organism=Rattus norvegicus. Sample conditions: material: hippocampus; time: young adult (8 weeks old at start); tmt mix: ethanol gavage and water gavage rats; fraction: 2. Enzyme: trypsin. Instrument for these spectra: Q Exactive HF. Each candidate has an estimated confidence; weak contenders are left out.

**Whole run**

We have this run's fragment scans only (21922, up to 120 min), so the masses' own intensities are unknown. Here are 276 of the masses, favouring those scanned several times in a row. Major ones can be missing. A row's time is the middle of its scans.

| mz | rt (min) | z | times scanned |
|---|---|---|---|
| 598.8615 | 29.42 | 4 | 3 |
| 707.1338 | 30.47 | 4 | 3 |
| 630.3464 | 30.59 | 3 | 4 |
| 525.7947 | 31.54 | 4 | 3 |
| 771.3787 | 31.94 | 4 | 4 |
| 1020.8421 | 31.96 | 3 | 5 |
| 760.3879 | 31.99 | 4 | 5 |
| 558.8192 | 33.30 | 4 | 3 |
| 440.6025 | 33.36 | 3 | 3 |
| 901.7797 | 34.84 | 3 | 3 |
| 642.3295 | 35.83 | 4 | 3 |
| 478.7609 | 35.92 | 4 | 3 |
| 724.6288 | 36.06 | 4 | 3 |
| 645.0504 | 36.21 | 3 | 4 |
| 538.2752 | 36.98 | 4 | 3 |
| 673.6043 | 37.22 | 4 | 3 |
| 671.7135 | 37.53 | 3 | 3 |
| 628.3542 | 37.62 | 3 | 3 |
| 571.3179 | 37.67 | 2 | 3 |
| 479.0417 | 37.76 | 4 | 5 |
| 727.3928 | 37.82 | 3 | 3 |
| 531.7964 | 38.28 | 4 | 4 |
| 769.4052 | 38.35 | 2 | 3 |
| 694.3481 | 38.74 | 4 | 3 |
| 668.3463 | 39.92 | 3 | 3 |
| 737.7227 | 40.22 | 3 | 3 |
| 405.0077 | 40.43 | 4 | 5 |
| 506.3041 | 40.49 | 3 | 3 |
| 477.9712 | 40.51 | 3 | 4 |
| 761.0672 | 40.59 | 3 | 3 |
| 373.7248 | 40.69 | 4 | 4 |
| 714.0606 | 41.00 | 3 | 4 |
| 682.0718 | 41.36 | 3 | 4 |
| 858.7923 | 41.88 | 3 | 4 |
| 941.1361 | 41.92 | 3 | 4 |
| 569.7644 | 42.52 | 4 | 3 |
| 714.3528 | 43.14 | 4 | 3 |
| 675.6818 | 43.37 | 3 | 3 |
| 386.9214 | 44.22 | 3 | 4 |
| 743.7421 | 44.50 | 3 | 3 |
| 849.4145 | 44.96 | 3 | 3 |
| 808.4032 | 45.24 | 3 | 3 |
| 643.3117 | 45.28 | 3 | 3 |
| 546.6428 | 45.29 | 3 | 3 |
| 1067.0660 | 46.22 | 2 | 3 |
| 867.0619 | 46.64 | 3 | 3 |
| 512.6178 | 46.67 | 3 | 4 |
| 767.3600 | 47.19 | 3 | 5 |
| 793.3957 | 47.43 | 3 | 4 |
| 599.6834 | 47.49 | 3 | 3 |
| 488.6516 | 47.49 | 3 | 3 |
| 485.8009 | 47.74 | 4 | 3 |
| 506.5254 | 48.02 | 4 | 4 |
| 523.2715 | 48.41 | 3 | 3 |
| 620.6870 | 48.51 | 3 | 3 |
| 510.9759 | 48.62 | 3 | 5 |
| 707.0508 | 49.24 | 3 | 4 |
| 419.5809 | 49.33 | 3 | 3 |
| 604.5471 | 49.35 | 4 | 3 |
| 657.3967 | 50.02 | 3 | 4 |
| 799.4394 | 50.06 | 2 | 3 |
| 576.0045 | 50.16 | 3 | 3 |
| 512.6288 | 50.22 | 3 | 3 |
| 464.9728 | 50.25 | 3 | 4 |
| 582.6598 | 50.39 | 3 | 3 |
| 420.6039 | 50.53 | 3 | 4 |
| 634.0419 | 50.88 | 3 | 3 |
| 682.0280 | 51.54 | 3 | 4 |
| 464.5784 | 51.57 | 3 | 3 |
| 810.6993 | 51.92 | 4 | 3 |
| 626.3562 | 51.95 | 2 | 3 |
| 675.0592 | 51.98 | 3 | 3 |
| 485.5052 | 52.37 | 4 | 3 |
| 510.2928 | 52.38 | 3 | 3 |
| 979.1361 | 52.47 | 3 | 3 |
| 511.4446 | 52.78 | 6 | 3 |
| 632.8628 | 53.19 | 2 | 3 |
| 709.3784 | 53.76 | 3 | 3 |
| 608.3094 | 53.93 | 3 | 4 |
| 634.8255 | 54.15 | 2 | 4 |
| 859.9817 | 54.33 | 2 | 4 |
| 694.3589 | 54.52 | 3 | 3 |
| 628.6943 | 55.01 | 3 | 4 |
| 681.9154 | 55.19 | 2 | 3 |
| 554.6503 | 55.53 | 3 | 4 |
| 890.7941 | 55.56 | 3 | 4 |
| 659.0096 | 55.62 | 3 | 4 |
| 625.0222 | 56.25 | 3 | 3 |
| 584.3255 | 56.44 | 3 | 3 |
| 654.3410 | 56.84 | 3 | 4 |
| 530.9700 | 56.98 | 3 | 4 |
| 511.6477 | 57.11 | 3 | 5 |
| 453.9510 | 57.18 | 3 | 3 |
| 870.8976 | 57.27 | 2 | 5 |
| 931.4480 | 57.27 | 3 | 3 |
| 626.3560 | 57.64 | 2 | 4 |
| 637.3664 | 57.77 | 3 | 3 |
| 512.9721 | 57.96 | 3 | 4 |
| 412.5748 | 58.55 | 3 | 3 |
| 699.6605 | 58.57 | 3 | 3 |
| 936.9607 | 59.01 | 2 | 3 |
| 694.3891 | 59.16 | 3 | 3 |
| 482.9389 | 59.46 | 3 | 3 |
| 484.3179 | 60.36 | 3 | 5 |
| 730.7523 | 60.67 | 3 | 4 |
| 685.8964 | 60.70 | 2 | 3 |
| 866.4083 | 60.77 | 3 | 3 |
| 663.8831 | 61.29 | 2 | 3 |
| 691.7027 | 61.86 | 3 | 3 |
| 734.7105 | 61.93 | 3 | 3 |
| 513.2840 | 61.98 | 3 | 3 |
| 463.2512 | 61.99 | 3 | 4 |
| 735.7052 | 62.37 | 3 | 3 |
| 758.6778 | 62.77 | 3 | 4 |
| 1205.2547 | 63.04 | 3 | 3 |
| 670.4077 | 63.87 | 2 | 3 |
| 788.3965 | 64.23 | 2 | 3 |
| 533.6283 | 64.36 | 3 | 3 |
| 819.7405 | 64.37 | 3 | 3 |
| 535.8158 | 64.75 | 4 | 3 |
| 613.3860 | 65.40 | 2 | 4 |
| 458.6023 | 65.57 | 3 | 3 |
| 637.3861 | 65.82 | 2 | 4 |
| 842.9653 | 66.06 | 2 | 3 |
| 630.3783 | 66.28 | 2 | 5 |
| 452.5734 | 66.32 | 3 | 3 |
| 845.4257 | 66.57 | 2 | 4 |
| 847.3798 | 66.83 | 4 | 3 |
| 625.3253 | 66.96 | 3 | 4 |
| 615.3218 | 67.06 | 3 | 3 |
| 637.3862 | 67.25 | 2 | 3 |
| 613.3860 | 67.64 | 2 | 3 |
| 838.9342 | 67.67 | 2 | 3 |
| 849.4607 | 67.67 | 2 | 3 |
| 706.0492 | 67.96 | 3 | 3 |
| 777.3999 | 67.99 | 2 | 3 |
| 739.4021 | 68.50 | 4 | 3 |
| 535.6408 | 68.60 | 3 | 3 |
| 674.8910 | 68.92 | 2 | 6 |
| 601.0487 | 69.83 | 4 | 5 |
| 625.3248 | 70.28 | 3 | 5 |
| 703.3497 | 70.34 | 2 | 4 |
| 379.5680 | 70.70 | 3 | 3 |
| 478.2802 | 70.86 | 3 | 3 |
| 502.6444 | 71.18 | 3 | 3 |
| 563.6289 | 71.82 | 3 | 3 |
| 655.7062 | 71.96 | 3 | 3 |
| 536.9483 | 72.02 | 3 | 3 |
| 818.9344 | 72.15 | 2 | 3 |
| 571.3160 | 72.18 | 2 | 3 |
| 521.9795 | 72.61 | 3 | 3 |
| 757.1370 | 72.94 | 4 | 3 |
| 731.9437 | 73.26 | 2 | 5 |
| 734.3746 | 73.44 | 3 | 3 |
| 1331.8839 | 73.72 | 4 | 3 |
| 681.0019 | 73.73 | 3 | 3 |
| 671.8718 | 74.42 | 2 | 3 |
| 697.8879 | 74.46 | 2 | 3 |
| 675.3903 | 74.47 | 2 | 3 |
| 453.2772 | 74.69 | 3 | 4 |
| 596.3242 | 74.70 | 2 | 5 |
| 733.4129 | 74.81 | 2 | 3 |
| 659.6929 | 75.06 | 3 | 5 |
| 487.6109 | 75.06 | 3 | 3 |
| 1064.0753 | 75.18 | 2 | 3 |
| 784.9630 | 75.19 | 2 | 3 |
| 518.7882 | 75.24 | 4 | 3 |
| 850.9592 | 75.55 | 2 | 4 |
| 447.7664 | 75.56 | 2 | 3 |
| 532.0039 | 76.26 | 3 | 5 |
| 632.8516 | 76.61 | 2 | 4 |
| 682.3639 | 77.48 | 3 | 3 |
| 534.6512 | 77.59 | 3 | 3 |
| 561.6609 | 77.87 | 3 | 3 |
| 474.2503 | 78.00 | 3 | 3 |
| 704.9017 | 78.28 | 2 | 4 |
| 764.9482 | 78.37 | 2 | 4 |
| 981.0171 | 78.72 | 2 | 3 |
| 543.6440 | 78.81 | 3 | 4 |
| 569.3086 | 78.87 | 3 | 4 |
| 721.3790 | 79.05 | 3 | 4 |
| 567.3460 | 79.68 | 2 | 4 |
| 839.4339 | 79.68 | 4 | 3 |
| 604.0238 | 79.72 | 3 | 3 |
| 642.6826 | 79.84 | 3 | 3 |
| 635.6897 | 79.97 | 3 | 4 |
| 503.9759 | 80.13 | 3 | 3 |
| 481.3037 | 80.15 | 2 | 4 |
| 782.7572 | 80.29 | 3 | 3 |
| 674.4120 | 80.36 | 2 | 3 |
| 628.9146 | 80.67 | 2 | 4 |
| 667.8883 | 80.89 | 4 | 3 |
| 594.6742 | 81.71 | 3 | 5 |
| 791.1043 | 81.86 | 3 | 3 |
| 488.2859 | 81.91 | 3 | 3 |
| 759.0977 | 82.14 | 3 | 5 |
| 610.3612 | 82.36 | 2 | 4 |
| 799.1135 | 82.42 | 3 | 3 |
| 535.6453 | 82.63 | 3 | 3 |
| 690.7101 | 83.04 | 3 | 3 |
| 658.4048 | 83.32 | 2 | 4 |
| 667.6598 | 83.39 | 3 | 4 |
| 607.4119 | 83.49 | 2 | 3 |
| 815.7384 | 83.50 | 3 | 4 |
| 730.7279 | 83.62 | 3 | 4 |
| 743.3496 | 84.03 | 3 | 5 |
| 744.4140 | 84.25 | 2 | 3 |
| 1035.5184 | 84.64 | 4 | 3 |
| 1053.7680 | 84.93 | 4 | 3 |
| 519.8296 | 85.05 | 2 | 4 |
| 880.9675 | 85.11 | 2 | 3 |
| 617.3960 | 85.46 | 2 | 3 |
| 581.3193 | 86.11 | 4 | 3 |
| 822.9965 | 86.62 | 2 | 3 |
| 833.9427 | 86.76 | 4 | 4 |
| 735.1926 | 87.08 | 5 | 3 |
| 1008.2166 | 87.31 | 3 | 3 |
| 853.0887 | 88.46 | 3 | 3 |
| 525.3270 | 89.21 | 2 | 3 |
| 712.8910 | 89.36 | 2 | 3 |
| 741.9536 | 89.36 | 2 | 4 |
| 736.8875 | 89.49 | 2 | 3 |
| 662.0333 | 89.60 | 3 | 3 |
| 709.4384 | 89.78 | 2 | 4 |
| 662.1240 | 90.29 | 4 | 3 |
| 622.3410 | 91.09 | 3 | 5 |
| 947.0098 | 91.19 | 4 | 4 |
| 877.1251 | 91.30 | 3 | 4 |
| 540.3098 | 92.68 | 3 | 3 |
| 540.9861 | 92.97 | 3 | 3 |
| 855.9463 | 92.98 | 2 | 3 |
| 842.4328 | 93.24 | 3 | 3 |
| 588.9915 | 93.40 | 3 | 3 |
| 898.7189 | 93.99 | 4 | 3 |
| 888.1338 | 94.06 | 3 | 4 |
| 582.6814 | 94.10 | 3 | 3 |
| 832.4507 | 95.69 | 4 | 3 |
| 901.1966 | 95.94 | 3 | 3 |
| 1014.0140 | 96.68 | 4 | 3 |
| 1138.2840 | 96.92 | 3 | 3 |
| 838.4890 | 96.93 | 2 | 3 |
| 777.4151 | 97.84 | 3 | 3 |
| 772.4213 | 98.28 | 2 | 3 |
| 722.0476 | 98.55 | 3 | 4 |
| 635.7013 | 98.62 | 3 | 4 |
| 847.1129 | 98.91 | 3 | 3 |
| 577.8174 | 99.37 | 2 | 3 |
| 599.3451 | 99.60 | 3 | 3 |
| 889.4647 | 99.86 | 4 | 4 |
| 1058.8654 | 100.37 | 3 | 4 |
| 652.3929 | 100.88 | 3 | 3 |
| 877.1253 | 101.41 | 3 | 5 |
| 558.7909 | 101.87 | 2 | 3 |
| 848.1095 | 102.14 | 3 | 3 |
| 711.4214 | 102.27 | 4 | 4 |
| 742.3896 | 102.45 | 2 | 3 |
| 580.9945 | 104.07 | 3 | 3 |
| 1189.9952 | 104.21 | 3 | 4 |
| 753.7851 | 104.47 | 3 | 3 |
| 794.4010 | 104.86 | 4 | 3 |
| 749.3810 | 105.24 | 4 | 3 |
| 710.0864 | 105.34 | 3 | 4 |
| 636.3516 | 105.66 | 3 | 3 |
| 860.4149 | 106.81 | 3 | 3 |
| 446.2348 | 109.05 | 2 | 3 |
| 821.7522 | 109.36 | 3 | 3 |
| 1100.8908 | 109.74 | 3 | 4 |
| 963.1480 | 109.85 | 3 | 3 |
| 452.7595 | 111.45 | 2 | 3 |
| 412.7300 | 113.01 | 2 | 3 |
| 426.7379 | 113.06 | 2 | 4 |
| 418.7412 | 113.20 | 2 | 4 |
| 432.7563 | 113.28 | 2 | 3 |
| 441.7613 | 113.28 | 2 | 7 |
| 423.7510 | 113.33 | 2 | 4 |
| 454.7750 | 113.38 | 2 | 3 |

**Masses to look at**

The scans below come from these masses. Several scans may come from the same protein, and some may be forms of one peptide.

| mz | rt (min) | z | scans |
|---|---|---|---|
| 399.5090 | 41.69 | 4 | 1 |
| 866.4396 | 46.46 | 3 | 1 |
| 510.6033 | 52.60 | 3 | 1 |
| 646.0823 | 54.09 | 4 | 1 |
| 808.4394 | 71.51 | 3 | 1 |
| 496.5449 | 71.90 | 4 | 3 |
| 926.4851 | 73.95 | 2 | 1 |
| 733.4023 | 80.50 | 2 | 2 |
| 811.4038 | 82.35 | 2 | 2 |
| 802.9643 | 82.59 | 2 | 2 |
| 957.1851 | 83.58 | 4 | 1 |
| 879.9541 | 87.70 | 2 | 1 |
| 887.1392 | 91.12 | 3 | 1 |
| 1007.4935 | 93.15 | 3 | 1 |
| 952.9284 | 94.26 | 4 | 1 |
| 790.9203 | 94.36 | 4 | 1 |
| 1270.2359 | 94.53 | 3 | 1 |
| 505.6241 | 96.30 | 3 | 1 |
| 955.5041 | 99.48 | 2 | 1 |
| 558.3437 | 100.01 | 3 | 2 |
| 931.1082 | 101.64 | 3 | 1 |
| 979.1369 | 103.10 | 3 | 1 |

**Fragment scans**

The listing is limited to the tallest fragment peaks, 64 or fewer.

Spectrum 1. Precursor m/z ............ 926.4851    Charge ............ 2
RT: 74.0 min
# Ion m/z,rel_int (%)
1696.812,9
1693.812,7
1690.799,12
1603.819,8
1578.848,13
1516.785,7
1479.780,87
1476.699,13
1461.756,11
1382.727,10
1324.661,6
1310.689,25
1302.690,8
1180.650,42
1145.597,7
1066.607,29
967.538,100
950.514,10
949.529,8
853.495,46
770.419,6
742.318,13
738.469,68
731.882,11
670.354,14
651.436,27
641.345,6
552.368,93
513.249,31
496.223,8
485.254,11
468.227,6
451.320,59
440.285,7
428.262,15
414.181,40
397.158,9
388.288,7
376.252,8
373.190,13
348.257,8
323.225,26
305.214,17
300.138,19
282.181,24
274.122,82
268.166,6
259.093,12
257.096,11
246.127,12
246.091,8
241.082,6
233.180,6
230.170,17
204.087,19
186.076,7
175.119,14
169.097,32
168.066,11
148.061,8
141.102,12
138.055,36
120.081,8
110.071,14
Match: LC[+57.0215]VPAMNVNDSVTK[+304.2071], near certain, 99%
Labelled peaks: [(141.102, "internal PA-CO"), (169.097, "internal PA"), (246.091, "internal MN"), (246.127, "a2"), (268.166, "internal VPA"), (274.122, "b2"), (300.138, "internal PAM"), (305.214, "whole tag"), (373.190, "b3"), (414.181, "internal PAMN"), (451.320, "y1"), (513.249, "internal PAMNV"), (552.368, "y2"), (651.436, "y3"), (731.882, "y11-NH3²⁺"), (738.469, "y4"), (853.495, "y5"), (949.529, "y6-H2O"), (950.514, "y6-NH3"), (967.538, "y6"), (1066.607, "y7"), (1180.650, "y8"), (1382.727, "y10"), (1479.780, "y11"), (1578.848, "y12")]

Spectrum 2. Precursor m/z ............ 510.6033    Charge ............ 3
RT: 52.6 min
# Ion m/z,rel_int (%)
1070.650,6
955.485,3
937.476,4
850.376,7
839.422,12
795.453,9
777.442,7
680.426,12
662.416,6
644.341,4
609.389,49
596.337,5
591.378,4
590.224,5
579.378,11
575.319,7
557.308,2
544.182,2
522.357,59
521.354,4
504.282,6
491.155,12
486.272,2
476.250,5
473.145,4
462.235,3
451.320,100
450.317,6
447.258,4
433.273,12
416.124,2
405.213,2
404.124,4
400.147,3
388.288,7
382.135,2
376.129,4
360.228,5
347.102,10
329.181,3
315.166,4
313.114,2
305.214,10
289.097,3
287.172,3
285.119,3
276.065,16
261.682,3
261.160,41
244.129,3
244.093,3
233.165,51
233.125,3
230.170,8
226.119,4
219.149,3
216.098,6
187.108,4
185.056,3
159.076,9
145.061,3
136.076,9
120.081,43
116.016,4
Match: LFVSGAC[+57.0215]DASAK[+304.2071], near certain, 99%
Labelled peaks: [(120.081, "Imm-F"), (145.061, "internal SG"), (159.076, "internal AS"), (187.108, "internal VS"), (216.098, "internal SGA"), (226.119, "internal VSG-H2O"), (233.165, "a2"), (244.129, "internal VSG"), (261.160, "b2"), (261.682, "y2²⁺"), (276.065, "internal C[+57.0215]D"), (289.097, "internal GAC[+57.0215]"), (305.214, "whole tag"), (315.166, "internal VSGA"), (347.102, "internal AC[+57.0215]D"), (360.228, "b3"), (376.129, "internal SGAC[+57.0215]"), (404.124, "internal GAC[+57.0215]D"), (447.258, "b4"), (451.320, "y1"), (486.272, "b5-H2O"), (504.282, "b5"), (522.357, "y2"), (557.308, "b6-H2O"), (575.319, "b6"), (591.378, "y3-H2O"), (609.389, "y3"), (662.416, "y4-H2O"), (680.426, "y4"), (777.442, "y5-H2O"), (795.453, "y5"), (850.376, "b8"), (937.476, "y6-H2O"), (955.485, "y6")]

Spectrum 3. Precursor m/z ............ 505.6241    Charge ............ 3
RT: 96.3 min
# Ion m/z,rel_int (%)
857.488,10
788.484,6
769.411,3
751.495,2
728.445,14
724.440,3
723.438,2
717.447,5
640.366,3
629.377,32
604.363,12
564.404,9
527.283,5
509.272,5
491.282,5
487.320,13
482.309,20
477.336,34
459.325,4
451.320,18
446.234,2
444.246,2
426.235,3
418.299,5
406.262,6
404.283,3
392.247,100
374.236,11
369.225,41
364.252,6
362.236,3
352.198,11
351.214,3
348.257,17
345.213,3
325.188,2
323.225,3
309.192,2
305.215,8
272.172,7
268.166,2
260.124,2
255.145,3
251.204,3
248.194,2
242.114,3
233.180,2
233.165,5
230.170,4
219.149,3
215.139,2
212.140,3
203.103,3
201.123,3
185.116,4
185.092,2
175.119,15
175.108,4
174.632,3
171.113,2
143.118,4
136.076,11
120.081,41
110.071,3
Match: TTGIATIEVFLPPR, near certain, 99%
Labelled peaks: [(120.081, "Imm-F"), (143.118, "internal GI-CO"), (171.113, "internal GI"), (175.108, "a2"), (175.119, "y1"), (185.092, "b2-H2O"), (185.116, "y3²⁺"), (203.103, "b2"), (215.139, "internal TI"), (242.114, "b3-H2O"), (255.145, "y2-NH3"), (260.124, "b3"), (272.172, "y2"), (351.214, "y3-H2O"), (352.198, "y3-NH3"), (369.225, "y3"), (426.235, "b5-H2O"), (444.246, "b5"), (482.309, "y4"), (527.283, "b6-H2O"), (629.377, "y5"), (640.366, "b7-H2O"), (728.445, "y6"), (769.411, "b8-H2O"), (857.488, "y7")]

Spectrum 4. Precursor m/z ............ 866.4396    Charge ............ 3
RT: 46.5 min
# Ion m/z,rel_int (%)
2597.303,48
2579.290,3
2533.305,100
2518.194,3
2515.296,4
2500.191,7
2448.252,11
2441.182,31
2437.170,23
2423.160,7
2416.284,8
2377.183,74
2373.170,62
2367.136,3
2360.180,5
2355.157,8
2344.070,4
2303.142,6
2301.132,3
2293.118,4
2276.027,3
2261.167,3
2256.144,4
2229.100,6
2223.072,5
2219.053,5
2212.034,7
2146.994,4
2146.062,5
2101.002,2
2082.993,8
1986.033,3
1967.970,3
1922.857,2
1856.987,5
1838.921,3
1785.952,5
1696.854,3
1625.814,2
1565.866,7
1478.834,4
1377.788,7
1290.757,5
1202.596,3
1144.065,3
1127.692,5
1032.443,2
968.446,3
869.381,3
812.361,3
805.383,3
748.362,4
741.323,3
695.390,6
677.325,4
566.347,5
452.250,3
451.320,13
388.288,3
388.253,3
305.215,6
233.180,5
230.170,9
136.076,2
Match: [+304.2071]-M[+15.9949]C[+57.0215]EAGYSTSYK[+304.2071]EDK[+304.2071], very likely, 90%
Labelled peaks: [(136.076, "Imm-Y"), (305.215, "whole tag"), (451.320, "y1"), (452.250, "b1"), (566.347, "y2"), (677.325, "b3-CH4SO"), (695.390, "y3"), (741.323, "b3"), (748.362, "b4-CH4SO"), (805.383, "b5-CH4SO"), (812.361, "b4"), (869.381, "b5"), (968.446, "b6-CH4SO"), (1032.443, "b6"), (1127.692, "y4"), (1290.757, "y5"), (1377.788, "y6"), (1478.834, "y7"), (1565.866, "y8"), (1785.952, "y10"), (1838.921, "b11-CH4SO"), (1856.987, "y11"), (1967.970, "b12-CH4SO"), (1986.033, "y12"), (2082.993, "b13-CH4SO"), (2146.062, "y13"), (2146.994, "b13"), (2597.303, "p")]

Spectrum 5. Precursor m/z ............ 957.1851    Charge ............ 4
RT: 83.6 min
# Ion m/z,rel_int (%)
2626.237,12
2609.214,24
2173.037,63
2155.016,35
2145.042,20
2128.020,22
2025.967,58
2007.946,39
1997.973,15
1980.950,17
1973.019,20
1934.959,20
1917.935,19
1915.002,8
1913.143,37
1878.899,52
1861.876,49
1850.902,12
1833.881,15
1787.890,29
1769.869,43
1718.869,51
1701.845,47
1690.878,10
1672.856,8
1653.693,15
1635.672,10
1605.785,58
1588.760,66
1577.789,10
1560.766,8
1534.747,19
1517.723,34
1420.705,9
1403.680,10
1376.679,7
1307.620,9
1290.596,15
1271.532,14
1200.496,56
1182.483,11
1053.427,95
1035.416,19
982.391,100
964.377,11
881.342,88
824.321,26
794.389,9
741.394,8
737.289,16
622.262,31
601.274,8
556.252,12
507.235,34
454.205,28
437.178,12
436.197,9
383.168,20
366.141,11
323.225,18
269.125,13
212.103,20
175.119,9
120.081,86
Match: [+304.2071]-QTFTGHESDINAIC[+57.0215]FFPNGNAFATGSDDATC[+57.0215]R, near certain, 99%
Labelled peaks: [(120.081, "Imm-F"), (175.119, "y1"), (212.103, "internal PN"), (269.125, "internal PNG"), (383.168, "internal PNGN"), (436.197, "y3"), (454.205, "internal PNGNA"), (507.235, "y4"), (601.274, "internal PNGNAF"), (622.262, "y5"), (737.289, "y6"), (794.389, "b12-H2O²⁺"), (824.321, "y7"), (881.342, "y8"), (964.377, "y9-H2O"), (982.391, "y9"), (1035.416, "y10-H2O"), (1053.427, "y10"), (1182.483, "y11-H2O"), (1200.496, "y11"), (1271.532, "y12"), (1290.596, "b9-NH3"), (1307.620, "b9"), (1403.680, "b10-NH3"), (1420.705, "b10"), (1517.723, "b11-NH3"), (1534.747, "b11"), (1577.789, "a12"), (1588.760, "b12-NH3"), (1605.785, "b12"), (1635.672, "y16-H2O"), (1653.693, "y16"), (1690.878, "a13"), (1701.845, "b13-NH3"), (1718.869, "b13"), (1850.902, "a14"), (1861.876, "b14-NH3"), (1878.899, "b14"), (1997.973, "a15"), (2007.946, "b15-H2O"), (2025.967, "b15"), (2145.042, "a16"), (2155.016, "b16-H2O"), (2173.037, "b16"), (2609.214, "b21-NH3"), (2626.237, "b21")]

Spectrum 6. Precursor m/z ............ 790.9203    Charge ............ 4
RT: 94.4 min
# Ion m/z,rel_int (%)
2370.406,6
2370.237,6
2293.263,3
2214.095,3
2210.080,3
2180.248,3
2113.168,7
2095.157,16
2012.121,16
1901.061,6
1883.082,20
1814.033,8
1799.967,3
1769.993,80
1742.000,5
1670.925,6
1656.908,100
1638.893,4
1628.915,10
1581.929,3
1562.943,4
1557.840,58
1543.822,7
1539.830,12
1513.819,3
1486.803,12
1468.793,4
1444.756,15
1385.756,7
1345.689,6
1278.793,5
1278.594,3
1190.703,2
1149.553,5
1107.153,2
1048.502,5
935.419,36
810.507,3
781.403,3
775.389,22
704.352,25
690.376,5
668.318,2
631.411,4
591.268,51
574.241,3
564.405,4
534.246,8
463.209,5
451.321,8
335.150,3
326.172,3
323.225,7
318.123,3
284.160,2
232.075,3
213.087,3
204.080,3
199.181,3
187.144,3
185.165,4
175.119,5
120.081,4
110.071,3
Match: [+304.2071]-IVGC[+57.0215]THITAQTAVLIETLC[+57.0215]ALGAQC[+57.0215]R, near certain, 99%
Labelled peaks: [(110.071, "Imm-H"), (175.119, "y1"), (204.080, "internal C[+57.0215]A-CO"), (232.075, "internal C[+57.0215]A"), (318.123, "y2-NH3"), (335.150, "y2"), (463.209, "y3"), (534.246, "y4"), (574.241, "y5-NH3"), (591.268, "y5"), (704.352, "y6"), (775.389, "y7"), (935.419, "y8"), (1048.502, "y9"), (1149.553, "y10"), (1278.594, "y11"), (1385.756, "b10"), (1468.793, "b11-H2O"), (1486.803, "b11"), (1539.830, "b12-H2O"), (1557.840, "b12"), (1628.915, "a13"), (1638.893, "b13-H2O"), (1656.908, "b13"), (1742.000, "a14"), (1769.993, "b14"), (1883.082, "b15"), (2012.121, "b16"), (2095.157, "b17-H2O"), (2113.168, "b17")]

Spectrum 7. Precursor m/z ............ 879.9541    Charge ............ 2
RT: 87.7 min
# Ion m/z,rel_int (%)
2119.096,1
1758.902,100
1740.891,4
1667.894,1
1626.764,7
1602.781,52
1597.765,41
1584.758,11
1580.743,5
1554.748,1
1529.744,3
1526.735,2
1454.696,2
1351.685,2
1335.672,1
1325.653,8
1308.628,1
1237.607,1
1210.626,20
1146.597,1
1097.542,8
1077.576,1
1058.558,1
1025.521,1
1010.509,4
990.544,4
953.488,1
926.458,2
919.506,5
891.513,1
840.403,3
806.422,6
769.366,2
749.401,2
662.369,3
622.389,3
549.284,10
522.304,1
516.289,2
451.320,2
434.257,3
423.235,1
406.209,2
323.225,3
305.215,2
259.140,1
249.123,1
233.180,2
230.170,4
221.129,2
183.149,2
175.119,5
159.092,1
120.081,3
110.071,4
Match: [+304.2071]-EDISGIASC[+57.0215]VFTR, near certain, 99%
Labelled peaks: [(120.081, "Imm-F"), (175.119, "y1"), (259.140, "y2-NH3"), (305.215, "whole tag"), (406.209, "y3-NH3"), (423.235, "y3"), (434.257, "b1"), (522.304, "y4"), (549.284, "b2"), (662.369, "b3"), (749.401, "b4"), (769.366, "y6"), (806.422, "b5"), (840.403, "y7"), (891.513, "a6"), (919.506, "b6"), (953.488, "y8"), (990.544, "b7"), (1010.509, "y9"), (1077.576, "b8"), (1097.542, "y10"), (1210.626, "y11"), (1237.607, "b9"), (1308.628, "y12-NH3"), (1325.653, "y12"), (1758.902, "p")]

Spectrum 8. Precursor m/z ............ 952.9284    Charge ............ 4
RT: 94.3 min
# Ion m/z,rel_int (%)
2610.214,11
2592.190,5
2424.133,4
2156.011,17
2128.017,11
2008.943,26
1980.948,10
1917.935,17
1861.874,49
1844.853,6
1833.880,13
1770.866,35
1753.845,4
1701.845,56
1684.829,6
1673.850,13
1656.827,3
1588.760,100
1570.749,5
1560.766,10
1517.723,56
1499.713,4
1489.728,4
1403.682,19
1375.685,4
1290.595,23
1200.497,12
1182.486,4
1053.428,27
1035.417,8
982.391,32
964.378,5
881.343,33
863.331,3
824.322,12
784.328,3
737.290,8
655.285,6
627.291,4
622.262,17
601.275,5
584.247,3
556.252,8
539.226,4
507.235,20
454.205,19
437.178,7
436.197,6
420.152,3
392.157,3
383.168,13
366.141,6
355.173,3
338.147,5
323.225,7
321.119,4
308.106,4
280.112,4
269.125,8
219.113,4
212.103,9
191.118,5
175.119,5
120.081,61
Against scan 5, this peptide measures about 17.03 Da lighter. Shared peaks include scan 5's y4, y5, y6, y7, y8, y9, y10 and y11. Moved by the same mass: that scan's b9 to 1290.595, b10 to 1403.682, b11 to 1517.723, b12 to 1588.760, b13 to 1701.845.
Match: [+304.2071]-Q[-17.0265]TFTGHESDINAIC[+57.0215]FFPNGNAFATGSDDATC[+57.0215]R, toss-up, 60%; alternatively [+304.2071]-QTFTGHESDIN[-17.0265]AIC[+57.0215]FFPNGNAFATGSDDATC[+57.0215]R, long shot, 5%; alternatively something else, long shot, 35%
The doubt is over which residue is modified.
Labelled peaks (top candidate): [(120.081, "Imm-F"), (175.119, "y1"), (191.118, "internal AF-CO"), (212.103, "internal PN"), (219.113, "internal AF"), (269.125, "internal PNG"), (280.112, "internal C[+57.0215]F-CO"), (308.106, "internal C[+57.0215]F"), (383.168, "internal PNGN"), (436.197, "y3"), (454.205, "internal PNGNA"), (507.235, "y4"), (601.275, "internal PNGNAF"), (622.262, "y5"), (737.290, "y6"), (824.322, "y7"), (863.331, "y8-H2O"), (881.343, "y8"), (964.378, "y9-H2O"), (982.391, "y9"), (1035.417, "y10-H2O"), (1053.428, "y10"), (1182.486, "y11-H2O"), (1200.497, "y11"), (1290.595, "b9"), (1375.685, "a10"), (1403.682, "b10"), (1489.728, "a11"), (1499.713, "b11-H2O"), (1517.723, "b11"), (1560.766, "a12"), (1570.749, "b12-H2O"), (1588.760, "b12"), (1673.850, "a13"), (1684.829, "b13-NH3"), (1701.845, "b13"), (1833.880, "a14"), (1844.853, "b14-NH3"), (1861.874, "b14"), (1980.948, "a15"), (2008.943, "b15"), (2128.017, "a16"), (2156.011, "b16"), (2424.133, "b19"), (2592.190, "b21-NH3")]

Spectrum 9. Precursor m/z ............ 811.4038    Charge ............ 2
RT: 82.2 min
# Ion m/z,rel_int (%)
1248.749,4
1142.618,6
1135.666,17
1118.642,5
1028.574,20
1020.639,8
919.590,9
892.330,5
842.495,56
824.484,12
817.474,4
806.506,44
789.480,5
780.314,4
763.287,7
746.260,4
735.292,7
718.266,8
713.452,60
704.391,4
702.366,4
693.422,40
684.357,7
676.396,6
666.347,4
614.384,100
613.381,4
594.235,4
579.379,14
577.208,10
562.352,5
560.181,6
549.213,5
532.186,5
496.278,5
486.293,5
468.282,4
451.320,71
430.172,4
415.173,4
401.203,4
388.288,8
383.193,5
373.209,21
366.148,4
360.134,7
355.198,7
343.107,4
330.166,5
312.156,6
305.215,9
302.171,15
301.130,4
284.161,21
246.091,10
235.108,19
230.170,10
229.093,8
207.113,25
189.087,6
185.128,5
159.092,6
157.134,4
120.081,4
Match: SFMNNWEVYK[+304.2071], near certain, 99%
Labelled peaks: [(120.081, "Imm-F"), (159.092, "Imm-W"), (207.113, "a2"), (229.093, "internal NN"), (235.108, "b2"), (246.091, "internal MN"), (301.130, "internal NW"), (305.215, "whole tag"), (360.134, "internal MNN"), (366.148, "b3"), (415.173, "internal NNW"), (430.172, "internal NWE"), (451.320, "y1"), (577.208, "b5-NH3"), (594.235, "b5"), (614.384, "y2"), (713.452, "y3"), (763.287, "b6-NH3"), (780.314, "b6"), (824.484, "y4-H2O"), (842.495, "y4"), (892.330, "b7-NH3"), (1028.574, "y5"), (1142.618, "y6")]

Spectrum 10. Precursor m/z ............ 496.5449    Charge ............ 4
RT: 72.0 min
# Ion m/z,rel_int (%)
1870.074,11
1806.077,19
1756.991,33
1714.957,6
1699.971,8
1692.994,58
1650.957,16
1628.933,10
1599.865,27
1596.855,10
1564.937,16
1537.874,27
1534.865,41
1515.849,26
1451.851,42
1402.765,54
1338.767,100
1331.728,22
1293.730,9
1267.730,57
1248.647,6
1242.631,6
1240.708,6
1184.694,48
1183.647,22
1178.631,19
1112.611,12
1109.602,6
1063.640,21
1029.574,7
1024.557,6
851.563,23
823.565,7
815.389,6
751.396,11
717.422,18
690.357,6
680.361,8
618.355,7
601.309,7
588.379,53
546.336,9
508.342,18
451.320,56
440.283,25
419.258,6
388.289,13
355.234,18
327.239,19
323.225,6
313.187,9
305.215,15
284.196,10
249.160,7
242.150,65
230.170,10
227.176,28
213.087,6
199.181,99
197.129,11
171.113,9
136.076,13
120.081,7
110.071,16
Match: no peptide assigned

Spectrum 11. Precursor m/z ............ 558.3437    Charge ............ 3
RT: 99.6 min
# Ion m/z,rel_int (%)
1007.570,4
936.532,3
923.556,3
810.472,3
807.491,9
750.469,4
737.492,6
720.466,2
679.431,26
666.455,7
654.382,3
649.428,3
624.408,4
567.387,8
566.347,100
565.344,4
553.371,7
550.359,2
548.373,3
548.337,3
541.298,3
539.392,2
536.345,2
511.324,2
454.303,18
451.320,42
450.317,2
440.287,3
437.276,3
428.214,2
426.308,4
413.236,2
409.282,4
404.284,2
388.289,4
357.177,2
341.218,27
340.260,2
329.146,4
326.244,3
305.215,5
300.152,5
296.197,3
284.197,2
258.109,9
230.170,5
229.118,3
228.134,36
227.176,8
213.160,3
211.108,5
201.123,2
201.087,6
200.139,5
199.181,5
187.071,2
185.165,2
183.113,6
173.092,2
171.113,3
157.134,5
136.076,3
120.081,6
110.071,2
Match: LNIIIVAEGAIDK[+304.2071], near certain, 99%
Labelled peaks: [(171.113, "internal VA"), (173.092, "internal AE-CO"), (185.165, "internal IV-CO"), (187.071, "internal EG"), (199.181, "internal II-CO"), (200.139, "a2"), (201.087, "internal AE"), (201.123, "internal ID-CO"), (211.108, "b2-NH3"), (213.160, "internal IV"), (227.176, "internal II"), (228.134, "b2"), (229.118, "internal ID"), (258.109, "internal AEG"), (284.197, "internal IVA"), (305.215, "whole tag"), (326.244, "internal IIV"), (329.146, "internal AEGA"), (340.260, "internal III"), (341.218, "b3"), (357.177, "internal VAEG"), (413.236, "internal IVAE"), (426.308, "a4"), (437.276, "b4-NH3"), (451.320, "y1"), (454.303, "b4"), (539.392, "a5"), (548.337, "y2-H2O"), (550.359, "b5-NH3"), (566.347, "y2"), (567.387, "b5"), (649.428, "b6-NH3"), (666.455, "b6"), (679.431, "y3"), (720.466, "b7-NH3"), (737.492, "b7"), (750.469, "y4"), (807.491, "y5"), (923.556, "b9"), (936.532, "y6"), (1007.570, "y7")]

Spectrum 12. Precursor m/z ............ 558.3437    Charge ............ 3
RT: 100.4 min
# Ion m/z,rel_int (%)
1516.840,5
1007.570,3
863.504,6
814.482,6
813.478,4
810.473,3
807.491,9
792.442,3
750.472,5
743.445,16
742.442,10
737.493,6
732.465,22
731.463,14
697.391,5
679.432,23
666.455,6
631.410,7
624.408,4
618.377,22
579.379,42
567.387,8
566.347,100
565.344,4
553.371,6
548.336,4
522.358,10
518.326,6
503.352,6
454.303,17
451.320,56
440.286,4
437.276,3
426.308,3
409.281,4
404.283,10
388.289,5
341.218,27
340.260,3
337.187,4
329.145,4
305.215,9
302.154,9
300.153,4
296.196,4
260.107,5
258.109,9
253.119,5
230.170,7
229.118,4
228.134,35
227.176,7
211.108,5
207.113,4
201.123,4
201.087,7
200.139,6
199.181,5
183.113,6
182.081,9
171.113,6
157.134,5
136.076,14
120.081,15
The same precursor as scan 11. Shared peaks include that scan's b6, b7, y1, y2, y3, y4, y5 and y7.
Match: LNIIIVAEGAIDK[+304.2071], near certain, 99%
Labelled peaks: [(171.113, "internal VA"), (199.181, "internal II-CO"), (200.139, "a2"), (201.087, "internal AE"), (201.123, "internal ID-CO"), (211.108, "b2-NH3"), (227.176, "internal II"), (228.134, "b2"), (229.118, "internal ID"), (258.109, "internal AEG"), (305.215, "whole tag"), (329.145, "internal AEGA"), (340.260, "internal III"), (341.218, "b3"), (426.308, "a4"), (437.276, "b4-NH3"), (451.320, "y1"), (454.303, "b4"), (548.336, "y2-H2O"), (566.347, "y2"), (567.387, "b5"), (666.455, "b6"), (679.432, "y3"), (732.465, "y4-H2O"), (737.493, "b7"), (750.472, "y4"), (807.491, "y5"), (1007.570, "y7")]

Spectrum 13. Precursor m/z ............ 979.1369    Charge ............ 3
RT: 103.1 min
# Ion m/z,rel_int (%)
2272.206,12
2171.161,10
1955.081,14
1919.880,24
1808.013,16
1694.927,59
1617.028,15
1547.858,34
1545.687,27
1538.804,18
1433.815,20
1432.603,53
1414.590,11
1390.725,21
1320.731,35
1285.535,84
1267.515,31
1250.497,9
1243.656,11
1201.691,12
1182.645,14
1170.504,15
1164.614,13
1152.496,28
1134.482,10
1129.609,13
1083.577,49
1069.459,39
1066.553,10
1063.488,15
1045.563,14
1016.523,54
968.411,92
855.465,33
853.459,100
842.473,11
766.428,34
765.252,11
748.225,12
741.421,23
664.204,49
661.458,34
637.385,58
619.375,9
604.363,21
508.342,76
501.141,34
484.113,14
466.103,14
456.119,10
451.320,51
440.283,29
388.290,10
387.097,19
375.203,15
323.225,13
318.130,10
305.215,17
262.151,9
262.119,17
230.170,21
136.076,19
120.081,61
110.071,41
Match: [+304.2071]-C[+57.0215]N[-17.0265]ENYTTDFIFNLYSEEGK[+304.2071], long shot, 35%; alternatively [+304.2071]-C[+57.0215]NEN[-17.0265]YTTDFIFNLYSEEGK[+304.2071], long shot, 35%; alternatively something else, long shot, 30%
The doubt is over which residue is modified.
Labelled peaks (top candidate): [(120.081, "Imm-F"), (136.076, "Imm-Y"), (262.119, "internal FN"), (305.215, "whole tag"), (318.130, "internal TTD"), (375.203, "y4-NH3²⁺"), (451.320, "y1"), (508.342, "y2"), (619.375, "y3-H2O"), (637.385, "y3"), (766.428, "y4"), (853.459, "y5"), (968.411, "b5"), (1016.523, "y6"), (1069.459, "b6"), (1129.609, "y7"), (1152.496, "b7-H2O"), (1170.504, "b7"), (1243.656, "y8"), (1267.515, "b8-H2O"), (1285.535, "b8"), (1390.725, "y9"), (1414.590, "b9-H2O"), (1432.603, "b9"), (1545.687, "b10"), (1919.880, "b13")]

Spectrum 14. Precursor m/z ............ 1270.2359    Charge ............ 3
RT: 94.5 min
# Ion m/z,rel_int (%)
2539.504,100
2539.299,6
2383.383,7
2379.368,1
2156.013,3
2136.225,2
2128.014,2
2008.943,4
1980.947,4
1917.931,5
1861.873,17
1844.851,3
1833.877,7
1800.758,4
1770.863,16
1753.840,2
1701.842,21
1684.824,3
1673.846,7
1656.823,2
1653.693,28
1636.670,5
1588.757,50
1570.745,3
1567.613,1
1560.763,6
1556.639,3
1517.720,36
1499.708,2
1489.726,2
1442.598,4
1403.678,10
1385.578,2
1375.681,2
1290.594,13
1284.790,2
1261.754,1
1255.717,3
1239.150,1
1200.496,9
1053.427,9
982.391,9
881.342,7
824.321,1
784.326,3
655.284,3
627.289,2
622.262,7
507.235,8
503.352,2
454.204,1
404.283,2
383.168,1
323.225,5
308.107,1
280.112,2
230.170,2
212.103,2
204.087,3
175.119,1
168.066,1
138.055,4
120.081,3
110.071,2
Relative to scan 5, the neutral mass is about 17.03 Da lighter. Shared peaks include scan 5's y4, y5, y7, y8, y9, y10, y11 and y16. Shifted by that mass: scan 5's b9 to 1290.594, b10 to 1403.678, b11 to 1517.720, b12 to 1588.757, b13 to 1701.842.
Match: [+304.2071]-Q[-17.0265]TFTGHESDINAIC[+57.0215]FFPNGNAFATGSDDATC[+57.0215]R, toss-up, 60%; alternatively something else, toss-up, 40%
Labelled peaks: [(110.071, "Imm-H"), (120.081, "Imm-F"), (175.119, "y1"), (212.103, "internal PN"), (280.112, "internal C[+57.0215]F-CO"), (308.107, "internal C[+57.0215]F"), (383.168, "internal PNGN"), (454.204, "internal PNGNA"), (507.235, "y4"), (622.262, "y5"), (824.321, "y7"), (881.342, "y8"), (982.391, "y9"), (1053.427, "y10"), (1200.496, "y11"), (1290.594, "b9"), (1375.681, "a10"), (1385.578, "y13"), (1403.678, "b10"), (1442.598, "y14"), (1489.726, "a11"), (1499.708, "b11-H2O"), (1517.720, "b11"), (1556.639, "y15"), (1560.763, "a12"), (1570.745, "b12-H2O"), (1588.757, "b12"), (1636.670, "y16-NH3"), (1653.693, "y16"), (1673.846, "a13"), (1684.824, "b13-NH3"), (1701.842, "b13"), (1800.758, "y17"), (1833.877, "a14"), (1844.851, "b14-NH3"), (1861.873, "b14"), (1980.947, "a15"), (2008.943, "b15"), (2128.014, "a16"), (2156.013, "b16")]

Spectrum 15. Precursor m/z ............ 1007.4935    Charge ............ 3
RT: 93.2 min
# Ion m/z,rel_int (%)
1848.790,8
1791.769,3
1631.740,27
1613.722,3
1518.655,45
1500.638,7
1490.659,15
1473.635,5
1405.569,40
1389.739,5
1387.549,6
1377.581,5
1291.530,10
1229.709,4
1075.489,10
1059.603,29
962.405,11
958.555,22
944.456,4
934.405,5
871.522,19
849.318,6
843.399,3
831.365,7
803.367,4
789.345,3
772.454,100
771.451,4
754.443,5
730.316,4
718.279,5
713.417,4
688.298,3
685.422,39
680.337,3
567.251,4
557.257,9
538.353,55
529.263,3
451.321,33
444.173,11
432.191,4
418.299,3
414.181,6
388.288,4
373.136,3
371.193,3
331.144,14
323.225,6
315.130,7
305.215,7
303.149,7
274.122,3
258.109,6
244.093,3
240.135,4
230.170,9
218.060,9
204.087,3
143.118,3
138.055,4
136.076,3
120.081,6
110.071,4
Match: ADQELMTYSHDNIIC[+57.0215]GITSVSFSK[+304.2071], near certain, 99%
Labelled peaks: [(110.071, "Imm-H"), (120.081, "Imm-F"), (136.076, "Imm-Y"), (218.060, "internal C[+57.0215]G"), (244.093, "internal DQ"), (258.109, "internal QE"), (274.122, "internal IC[+57.0215]"), (305.215, "whole tag"), (315.130, "b3"), (331.144, "internal IC[+57.0215]G"), (371.193, "internal QEL"), (373.136, "internal DQE"), (432.191, "internal C[+57.0215]GIT"), (444.173, "b4"), (451.321, "y1"), (529.263, "a5"), (538.353, "y2"), (557.257, "b5"), (685.422, "y3"), (688.298, "b6"), (754.443, "y4-H2O"), (772.454, "y4"), (789.345, "b7"), (871.522, "y5"), (934.405, "b8-H2O"), (958.555, "y6"), (1059.603, "y7"), (1075.489, "b19²⁺"), (1229.709, "y9"), (1291.530, "b11"), (1377.581, "a12"), (1387.549, "b12-H2O"), (1389.739, "y10"), (1405.569, "b12"), (1490.659, "a13"), (1500.638, "b13-H2O"), (1518.655, "b13"), (1613.722, "b14-H2O"), (1631.740, "b14"), (1791.769, "b15"), (1848.790, "b16")]

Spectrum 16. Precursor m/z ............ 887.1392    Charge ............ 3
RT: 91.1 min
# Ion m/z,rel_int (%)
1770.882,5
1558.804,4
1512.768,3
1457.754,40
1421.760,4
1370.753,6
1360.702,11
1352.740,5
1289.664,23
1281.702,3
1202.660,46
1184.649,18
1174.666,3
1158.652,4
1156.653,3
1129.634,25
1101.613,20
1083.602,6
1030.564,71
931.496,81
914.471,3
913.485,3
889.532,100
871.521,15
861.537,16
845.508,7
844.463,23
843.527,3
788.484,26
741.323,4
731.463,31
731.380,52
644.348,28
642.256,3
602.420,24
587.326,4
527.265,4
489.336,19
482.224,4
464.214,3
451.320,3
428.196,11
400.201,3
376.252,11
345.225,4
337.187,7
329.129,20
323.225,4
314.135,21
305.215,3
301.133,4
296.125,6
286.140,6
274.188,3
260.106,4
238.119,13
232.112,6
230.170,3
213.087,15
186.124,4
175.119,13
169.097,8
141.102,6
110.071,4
Match: [+304.2071]-ALLEGTPDTPAC[+57.0215]VVSLSGNQAVR, near certain, 99%
Labelled peaks: [(141.102, "internal PA-CO"), (169.097, "internal PA"), (175.119, "y1"), (213.087, "internal PD"), (232.112, "internal C[+57.0215]V-CO"), (260.106, "internal C[+57.0215]V"), (274.188, "y2"), (296.125, "internal TPD-H2O"), (305.215, "whole tag"), (314.135, "internal TPD"), (329.129, "internal PAC[+57.0215]"), (345.225, "y3"), (376.252, "b1"), (428.196, "internal PAC[+57.0215]V"), (482.224, "internal PDTPA"), (489.336, "b2"), (527.265, "internal PAC[+57.0215]VV"), (587.326, "y5"), (602.420, "b3"), (642.256, "internal PDTPAC[+57.0215]"), (644.348, "y6"), (731.380, "y7"), (731.463, "b4"), (788.484, "b5"), (844.463, "y8"), (861.537, "a6"), (871.521, "b6-H2O"), (889.532, "b6"), (913.485, "y9-H2O"), (914.471, "y9-NH3"), (931.496, "y9"), (1030.564, "y10"), (1083.602, "b8-H2O"), (1101.613, "b8"), (1129.634, "y11"), (1174.666, "a9"), (1184.649, "b9-H2O"), (1202.660, "b9"), (1281.702, "b10-H2O"), (1289.664, "y12"), (1352.740, "b11-H2O"), (1360.702, "y13"), (1370.753, "b11"), (1457.754, "y14"), (1512.768, "b12-H2O"), (1558.804, "y15"), (1770.882, "y17")]

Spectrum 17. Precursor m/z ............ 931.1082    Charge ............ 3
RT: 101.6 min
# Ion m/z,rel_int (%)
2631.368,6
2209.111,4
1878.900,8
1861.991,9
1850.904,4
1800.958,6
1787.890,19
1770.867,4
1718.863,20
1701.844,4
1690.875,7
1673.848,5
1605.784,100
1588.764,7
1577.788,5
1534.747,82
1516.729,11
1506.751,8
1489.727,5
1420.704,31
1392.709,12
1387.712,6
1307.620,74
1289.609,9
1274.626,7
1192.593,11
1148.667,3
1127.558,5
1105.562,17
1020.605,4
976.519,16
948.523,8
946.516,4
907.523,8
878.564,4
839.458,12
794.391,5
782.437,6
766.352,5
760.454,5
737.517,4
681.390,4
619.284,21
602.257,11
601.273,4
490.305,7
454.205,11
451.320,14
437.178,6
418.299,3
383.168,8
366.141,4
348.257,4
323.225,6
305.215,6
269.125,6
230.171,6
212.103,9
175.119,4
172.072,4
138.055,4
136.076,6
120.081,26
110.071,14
Compared with scan 5, this peptide measures about 1034.41 Da lighter. The peaks in common include that scan's b9, b10, b11, b12, b13 and b14. Shifted by that mass: that scan's y16 to 619.284 (y6 here).
Match: [+304.2071]-QTFTGHESDINAIC[+57.0215]FFPNGNAF, near certain, 99%
Labelled peaks: [(110.071, "Imm-H"), (120.081, "Imm-F"), (172.072, "internal NG"), (212.103, "internal PN"), (269.125, "internal PNG"), (305.215, "whole tag"), (383.168, "internal PNGN"), (454.205, "internal PNGNA"), (602.257, "y6-NH3"), (619.284, "y6"), (681.390, "b3"), (766.352, "y7"), (782.437, "b4"), (794.391, "b12-H2O²⁺"), (839.458, "b5"), (948.523, "a6"), (976.519, "b6"), (1105.562, "b7"), (1192.593, "b8"), (1289.609, "b9-H2O"), (1307.620, "b9"), (1392.709, "a10"), (1420.704, "b10"), (1506.751, "a11"), (1516.729, "b11-H2O"), (1534.747, "b11"), (1577.788, "a12"), (1588.764, "b12-NH3"), (1605.784, "b12"), (1690.875, "a13"), (1701.844, "b13-NH3"), (1718.863, "b13"), (1850.904, "a14"), (1878.900, "b14")]

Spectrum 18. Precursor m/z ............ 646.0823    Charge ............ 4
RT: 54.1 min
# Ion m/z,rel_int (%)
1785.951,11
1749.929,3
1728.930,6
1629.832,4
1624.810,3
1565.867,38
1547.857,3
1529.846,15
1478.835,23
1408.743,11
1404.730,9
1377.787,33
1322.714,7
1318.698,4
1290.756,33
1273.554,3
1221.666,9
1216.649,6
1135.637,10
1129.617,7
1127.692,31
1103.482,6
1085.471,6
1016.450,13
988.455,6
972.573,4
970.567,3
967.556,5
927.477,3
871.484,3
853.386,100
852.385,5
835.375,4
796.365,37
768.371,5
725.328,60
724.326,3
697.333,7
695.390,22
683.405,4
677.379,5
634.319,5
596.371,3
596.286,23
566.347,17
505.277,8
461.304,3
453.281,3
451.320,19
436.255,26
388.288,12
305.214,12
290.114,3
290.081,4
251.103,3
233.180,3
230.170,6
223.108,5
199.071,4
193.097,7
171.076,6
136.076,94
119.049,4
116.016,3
Relative to scan 4, this peptide measures about 16.00 Da lighter. The peaks in common include scan 4's y2, y3, y4, y5, y6, y7, y8 and y10. Moved by the same mass: scan 4's b1 to 436.255, b3 to 725.328, b4 to 796.365, b5 to 853.386, b6 to 1016.450.
Match: [+304.2071]-MC[+57.0215]EAGYSTSYK[+304.2071]EDK[+304.2071], near certain, 99%
Labelled peaks: [(136.076, "Imm-Y"), (223.108, "internal YS-CO"), (251.103, "internal YS"), (290.081, "internal C[+57.0215]E"), (305.214, "whole tag"), (436.255, "b1"), (451.320, "y1"), (566.347, "y2"), (596.286, "b2"), (596.371, "internal YK[+304.2071]"), (677.379, "y3-H2O"), (683.405, "internal SYK[+304.2071]"), (695.390, "y3"), (697.333, "a3"), (725.328, "b3"), (768.371, "a4"), (796.365, "b4"), (835.375, "b5-H2O"), (853.386, "b5"), (988.455, "a6"), (1016.450, "b6"), (1085.471, "b7-H2O"), (1103.482, "b7"), (1127.692, "y4"), (1273.554, "b9-H2O"), (1290.756, "y5"), (1377.787, "y6"), (1478.835, "y7"), (1547.857, "y8-H2O"), (1565.867, "y8"), (1728.930, "y9"), (1785.951, "y10")]

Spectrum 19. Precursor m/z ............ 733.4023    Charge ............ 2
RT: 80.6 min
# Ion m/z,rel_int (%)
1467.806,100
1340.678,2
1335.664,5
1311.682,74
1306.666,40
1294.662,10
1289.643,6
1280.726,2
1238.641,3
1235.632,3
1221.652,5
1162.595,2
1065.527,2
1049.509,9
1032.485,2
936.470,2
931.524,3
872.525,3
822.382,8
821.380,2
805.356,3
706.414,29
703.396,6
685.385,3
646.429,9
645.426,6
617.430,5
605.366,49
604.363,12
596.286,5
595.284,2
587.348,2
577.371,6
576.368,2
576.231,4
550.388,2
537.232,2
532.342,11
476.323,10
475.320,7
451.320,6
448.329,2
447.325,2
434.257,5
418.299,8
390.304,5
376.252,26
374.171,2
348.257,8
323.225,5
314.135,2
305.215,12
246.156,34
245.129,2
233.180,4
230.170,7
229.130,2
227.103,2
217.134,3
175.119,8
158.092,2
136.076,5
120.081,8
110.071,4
Match: [+304.2071]-INLPESFDAR, near certain, 99%
Labelled peaks: [(120.081, "Imm-F"), (158.092, "y1-NH3"), (175.119, "y1"), (229.130, "y2-NH3"), (246.156, "y2"), (305.215, "whole tag"), (390.304, "a1"), (418.299, "b1"), (532.342, "b2"), (595.284, "y5"), (617.430, "a3"), (645.426, "b3"), (821.380, "y7")]

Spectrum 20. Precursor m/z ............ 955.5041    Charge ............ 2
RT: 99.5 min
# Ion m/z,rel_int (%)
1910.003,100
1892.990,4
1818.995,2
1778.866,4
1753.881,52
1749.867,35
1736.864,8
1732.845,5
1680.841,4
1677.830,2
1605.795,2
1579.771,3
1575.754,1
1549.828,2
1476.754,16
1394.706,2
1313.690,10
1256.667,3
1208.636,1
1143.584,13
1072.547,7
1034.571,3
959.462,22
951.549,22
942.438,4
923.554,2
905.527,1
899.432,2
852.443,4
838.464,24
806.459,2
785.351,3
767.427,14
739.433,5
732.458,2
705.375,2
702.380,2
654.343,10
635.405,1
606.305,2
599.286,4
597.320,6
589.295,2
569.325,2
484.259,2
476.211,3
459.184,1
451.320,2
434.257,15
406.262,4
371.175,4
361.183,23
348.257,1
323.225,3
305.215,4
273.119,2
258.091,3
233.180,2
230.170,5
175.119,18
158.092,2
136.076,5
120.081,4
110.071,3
Match: [+304.2071]-EYGIALPC[+57.0215]LLDADR, near certain, 99%
Labelled peaks: [(136.076, "Imm-Y"), (158.092, "y1-NH3"), (175.119, "y1"), (258.091, "internal PC[+57.0215]"), (273.119, "y2-NH3"), (305.215, "whole tag"), (361.183, "y3"), (371.175, "internal LPC[+57.0215]"), (406.262, "a1"), (434.257, "b1"), (459.184, "y4-NH3"), (476.211, "y4"), (484.259, "internal LPC[+57.0215]L"), (569.325, "a2"), (589.295, "y5"), (597.320, "b2"), (599.286, "internal PC[+57.0215]LLD"), (654.343, "b3"), (702.380, "y6"), (739.433, "a4"), (767.427, "b4"), (838.464, "b5"), (923.554, "a6"), (942.438, "y8-NH3"), (951.549, "b6"), (959.462, "y8"), (1072.547, "y9"), (1143.584, "y10"), (1208.636, "b8"), (1256.667, "y11"), (1313.690, "y12"), (1476.754, "y13"), (1549.828, "b11"), (1910.003, "p")]

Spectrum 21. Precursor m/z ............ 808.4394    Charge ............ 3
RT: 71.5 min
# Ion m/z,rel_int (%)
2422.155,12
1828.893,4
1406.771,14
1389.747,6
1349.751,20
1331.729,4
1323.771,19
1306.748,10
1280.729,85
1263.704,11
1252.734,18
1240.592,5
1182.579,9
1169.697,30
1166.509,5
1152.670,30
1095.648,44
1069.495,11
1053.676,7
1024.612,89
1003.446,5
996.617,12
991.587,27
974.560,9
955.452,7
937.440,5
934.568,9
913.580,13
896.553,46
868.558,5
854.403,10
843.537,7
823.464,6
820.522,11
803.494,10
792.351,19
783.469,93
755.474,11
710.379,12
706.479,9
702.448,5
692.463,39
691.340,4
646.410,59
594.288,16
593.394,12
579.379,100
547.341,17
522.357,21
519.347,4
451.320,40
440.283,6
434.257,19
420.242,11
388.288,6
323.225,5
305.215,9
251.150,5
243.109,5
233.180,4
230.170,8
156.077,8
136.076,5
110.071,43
Match: [+304.2071]-DPC[+57.0215]DPNYTTPLHLAAK[+304.2071] isolated at M+2, very likely, 90%
Labelled peaks: [(110.071, "Imm-H"), (136.076, "Imm-Y"), (305.215, "whole tag"), (420.242, "b1"), (451.320, "y1"), (522.357, "y2"), (593.394, "y3"), (706.479, "y4"), (792.351, "b4"), (843.537, "y5"), (1003.446, "b6"), (1053.676, "y7"), (1166.509, "b7"), (1828.893, "b13")]

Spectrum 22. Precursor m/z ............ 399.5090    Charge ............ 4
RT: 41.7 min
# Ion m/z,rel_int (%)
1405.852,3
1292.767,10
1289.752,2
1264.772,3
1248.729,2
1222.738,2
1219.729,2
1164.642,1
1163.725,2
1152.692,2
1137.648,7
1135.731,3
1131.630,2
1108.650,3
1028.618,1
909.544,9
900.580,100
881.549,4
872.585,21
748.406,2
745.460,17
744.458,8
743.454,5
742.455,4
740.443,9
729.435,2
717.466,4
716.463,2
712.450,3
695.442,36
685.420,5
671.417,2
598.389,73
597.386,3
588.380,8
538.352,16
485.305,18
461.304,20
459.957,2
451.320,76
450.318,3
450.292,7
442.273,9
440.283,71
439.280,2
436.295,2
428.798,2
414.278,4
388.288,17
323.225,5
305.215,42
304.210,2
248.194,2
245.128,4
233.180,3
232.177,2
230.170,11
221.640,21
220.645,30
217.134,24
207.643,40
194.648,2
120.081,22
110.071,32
Match: no reliable match

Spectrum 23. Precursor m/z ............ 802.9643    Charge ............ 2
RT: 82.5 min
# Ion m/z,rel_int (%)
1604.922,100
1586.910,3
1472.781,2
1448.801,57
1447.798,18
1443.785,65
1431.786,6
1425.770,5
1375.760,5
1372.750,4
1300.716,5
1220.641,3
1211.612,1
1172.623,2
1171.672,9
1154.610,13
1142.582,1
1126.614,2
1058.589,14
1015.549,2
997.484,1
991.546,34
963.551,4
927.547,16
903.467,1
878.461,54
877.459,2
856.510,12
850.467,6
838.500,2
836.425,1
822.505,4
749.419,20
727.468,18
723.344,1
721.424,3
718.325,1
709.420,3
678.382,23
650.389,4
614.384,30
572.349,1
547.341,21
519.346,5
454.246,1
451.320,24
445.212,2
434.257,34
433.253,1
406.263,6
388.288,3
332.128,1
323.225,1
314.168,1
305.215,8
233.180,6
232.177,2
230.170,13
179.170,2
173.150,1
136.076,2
Match: [+304.2071]-EIMAEIYK[+304.2071], near certain, 99%
Labelled peaks: [(136.076, "Imm-Y"), (305.215, "whole tag"), (314.168, "internal AEI"), (332.128, "internal MAE"), (406.263, "a1"), (434.257, "b1"), (445.212, "internal IMAE"), (451.320, "y1"), (519.346, "a2"), (547.341, "b2"), (614.384, "y2"), (650.389, "a3"), (678.382, "b3"), (721.424, "a4"), (727.468, "y3"), (749.419, "b4"), (838.500, "y4-H2O"), (850.467, "a5"), (856.510, "y4"), (878.461, "b5"), (927.547, "y5"), (963.551, "a6"), (991.546, "b6"), (1058.589, "y6"), (1126.614, "a7"), (1154.610, "b7"), (1171.672, "y7"), (1604.922, "p")]

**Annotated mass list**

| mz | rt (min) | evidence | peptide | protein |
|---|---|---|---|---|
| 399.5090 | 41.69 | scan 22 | unknown | - |
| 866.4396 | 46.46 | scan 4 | [+304.2071]-M[+15.9949]C[+57.0215]EAGYSTSYK[+304.2071]EDK[+304.2071] | Ctsb |
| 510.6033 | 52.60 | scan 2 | LFVSGAC[+57.0215]DASAK[+304.2071] | Gnb1 |
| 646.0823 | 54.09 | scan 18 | [+304.2071]-MC[+57.0215]EAGYSTSYK[+304.2071]EDK[+304.2071] | Ctsb |
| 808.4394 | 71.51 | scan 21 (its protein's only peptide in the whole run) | [+304.2071]-DPC[+57.0215]DPNYTTPLHLAAK[+304.2071] isolated at M+2 | Caskin2 (rests on one peptide) |
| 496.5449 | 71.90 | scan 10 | unknown | - |
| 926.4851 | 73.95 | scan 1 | LC[+57.0215]VPAMNVNDSVTK[+304.2071] | Ahcyl1 |
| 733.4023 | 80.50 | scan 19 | [+304.2071]-INLPESFDAR | Ctsb |
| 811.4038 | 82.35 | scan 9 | SFMNNWEVYK[+304.2071] | Pfkm |
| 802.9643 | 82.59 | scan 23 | [+304.2071]-EIMAEIYK[+304.2071] | Ctsb |
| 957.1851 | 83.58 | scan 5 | [+304.2071]-QTFTGHESDINAIC[+57.0215]FFPNGNAFATGSDDATC[+57.0215]R | Gnb1 |
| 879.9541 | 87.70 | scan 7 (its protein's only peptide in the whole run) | [+304.2071]-EDISGIASC[+57.0215]VFTR | Llgl1 (rests on one peptide) |
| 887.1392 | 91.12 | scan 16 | [+304.2071]-ALLEGTPDTPAC[+57.0215]VVSLSGNQAVR | Pfkm |
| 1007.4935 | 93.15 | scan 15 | ADQELMTYSHDNIIC[+57.0215]GITSVSFSK[+304.2071] | Gnb1 |
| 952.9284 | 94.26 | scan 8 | [+304.2071]-Q[-17.0265]TFTGHESDINAIC[+57.0215]FFPNGNAFATGSDDATC[+57.0215]R (uncertain) | Gnb1, if the peptide is right |
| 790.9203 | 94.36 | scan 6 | [+304.2071]-IVGC[+57.0215]THITAQTAVLIETLC[+57.0215]ALGAQC[+57.0215]R | Ahcyl1 |
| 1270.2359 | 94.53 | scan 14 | [+304.2071]-Q[-17.0265]TFTGHESDINAIC[+57.0215]FFPNGNAFATGSDDATC[+57.0215]R (uncertain) | Gnb1, if the peptide is right |
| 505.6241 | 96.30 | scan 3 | TTGIATIEVFLPPR | Nub1 |
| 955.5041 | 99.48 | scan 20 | [+304.2071]-EYGIALPC[+57.0215]LLDADR | Nub1 |
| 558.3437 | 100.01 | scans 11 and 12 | LNIIIVAEGAIDK[+304.2071] | Pfkm |
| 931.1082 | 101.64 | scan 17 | [+304.2071]-QTFTGHESDINAIC[+57.0215]FFPNGNAF | Gnb1 |
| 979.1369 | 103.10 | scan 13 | [+304.2071]-C[+57.0215]N[-17.0265]ENYTTDFIFNLYSEEGK[+304.2071] (only a guess) | Pfkm, if the peptide is right |

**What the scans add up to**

- Scans 1 and 6: 2 peptides of S-adenosylhomocysteine hydrolase-like protein 1 (Ahcyl1, B5DFN2). These scans cover residues 101-126 and 224-237 of its 483 residues.
- Scans 2, 5, 15 and 17: 4 peptides of Guanine nucleotide-binding protein G(I)/G(S)/G(T) subunit beta-1 (Gnb1, P54311). These scans cover residues 198-209, 220-251 and 257-280 of its 340 residues. Scans 8 and 14 may belong here too.
- Scans 3 and 20: 2 peptides of Negative regulator of ubiquitin-like proteins 1 (Nub1, A0ABK0LZ87). These scans cover residues 87-100 and 258-271 of its 621 residues.
- Scans 4, 18, 19 and 23: 3 peptides of Cathepsin B (Ctsb, P00787). These scans cover residues 78-87, 210-223 and 238-245 of its 339 residues.
- Scans 9, 11, 12 and 16: 3 peptides of ATP-dependent 6-phosphofructokinase (Pfkm, A0A0G2KBC7). These scans cover residues 328-340, 394-416 and 448-457 of its 851 residues. Scan 13 may belong here too.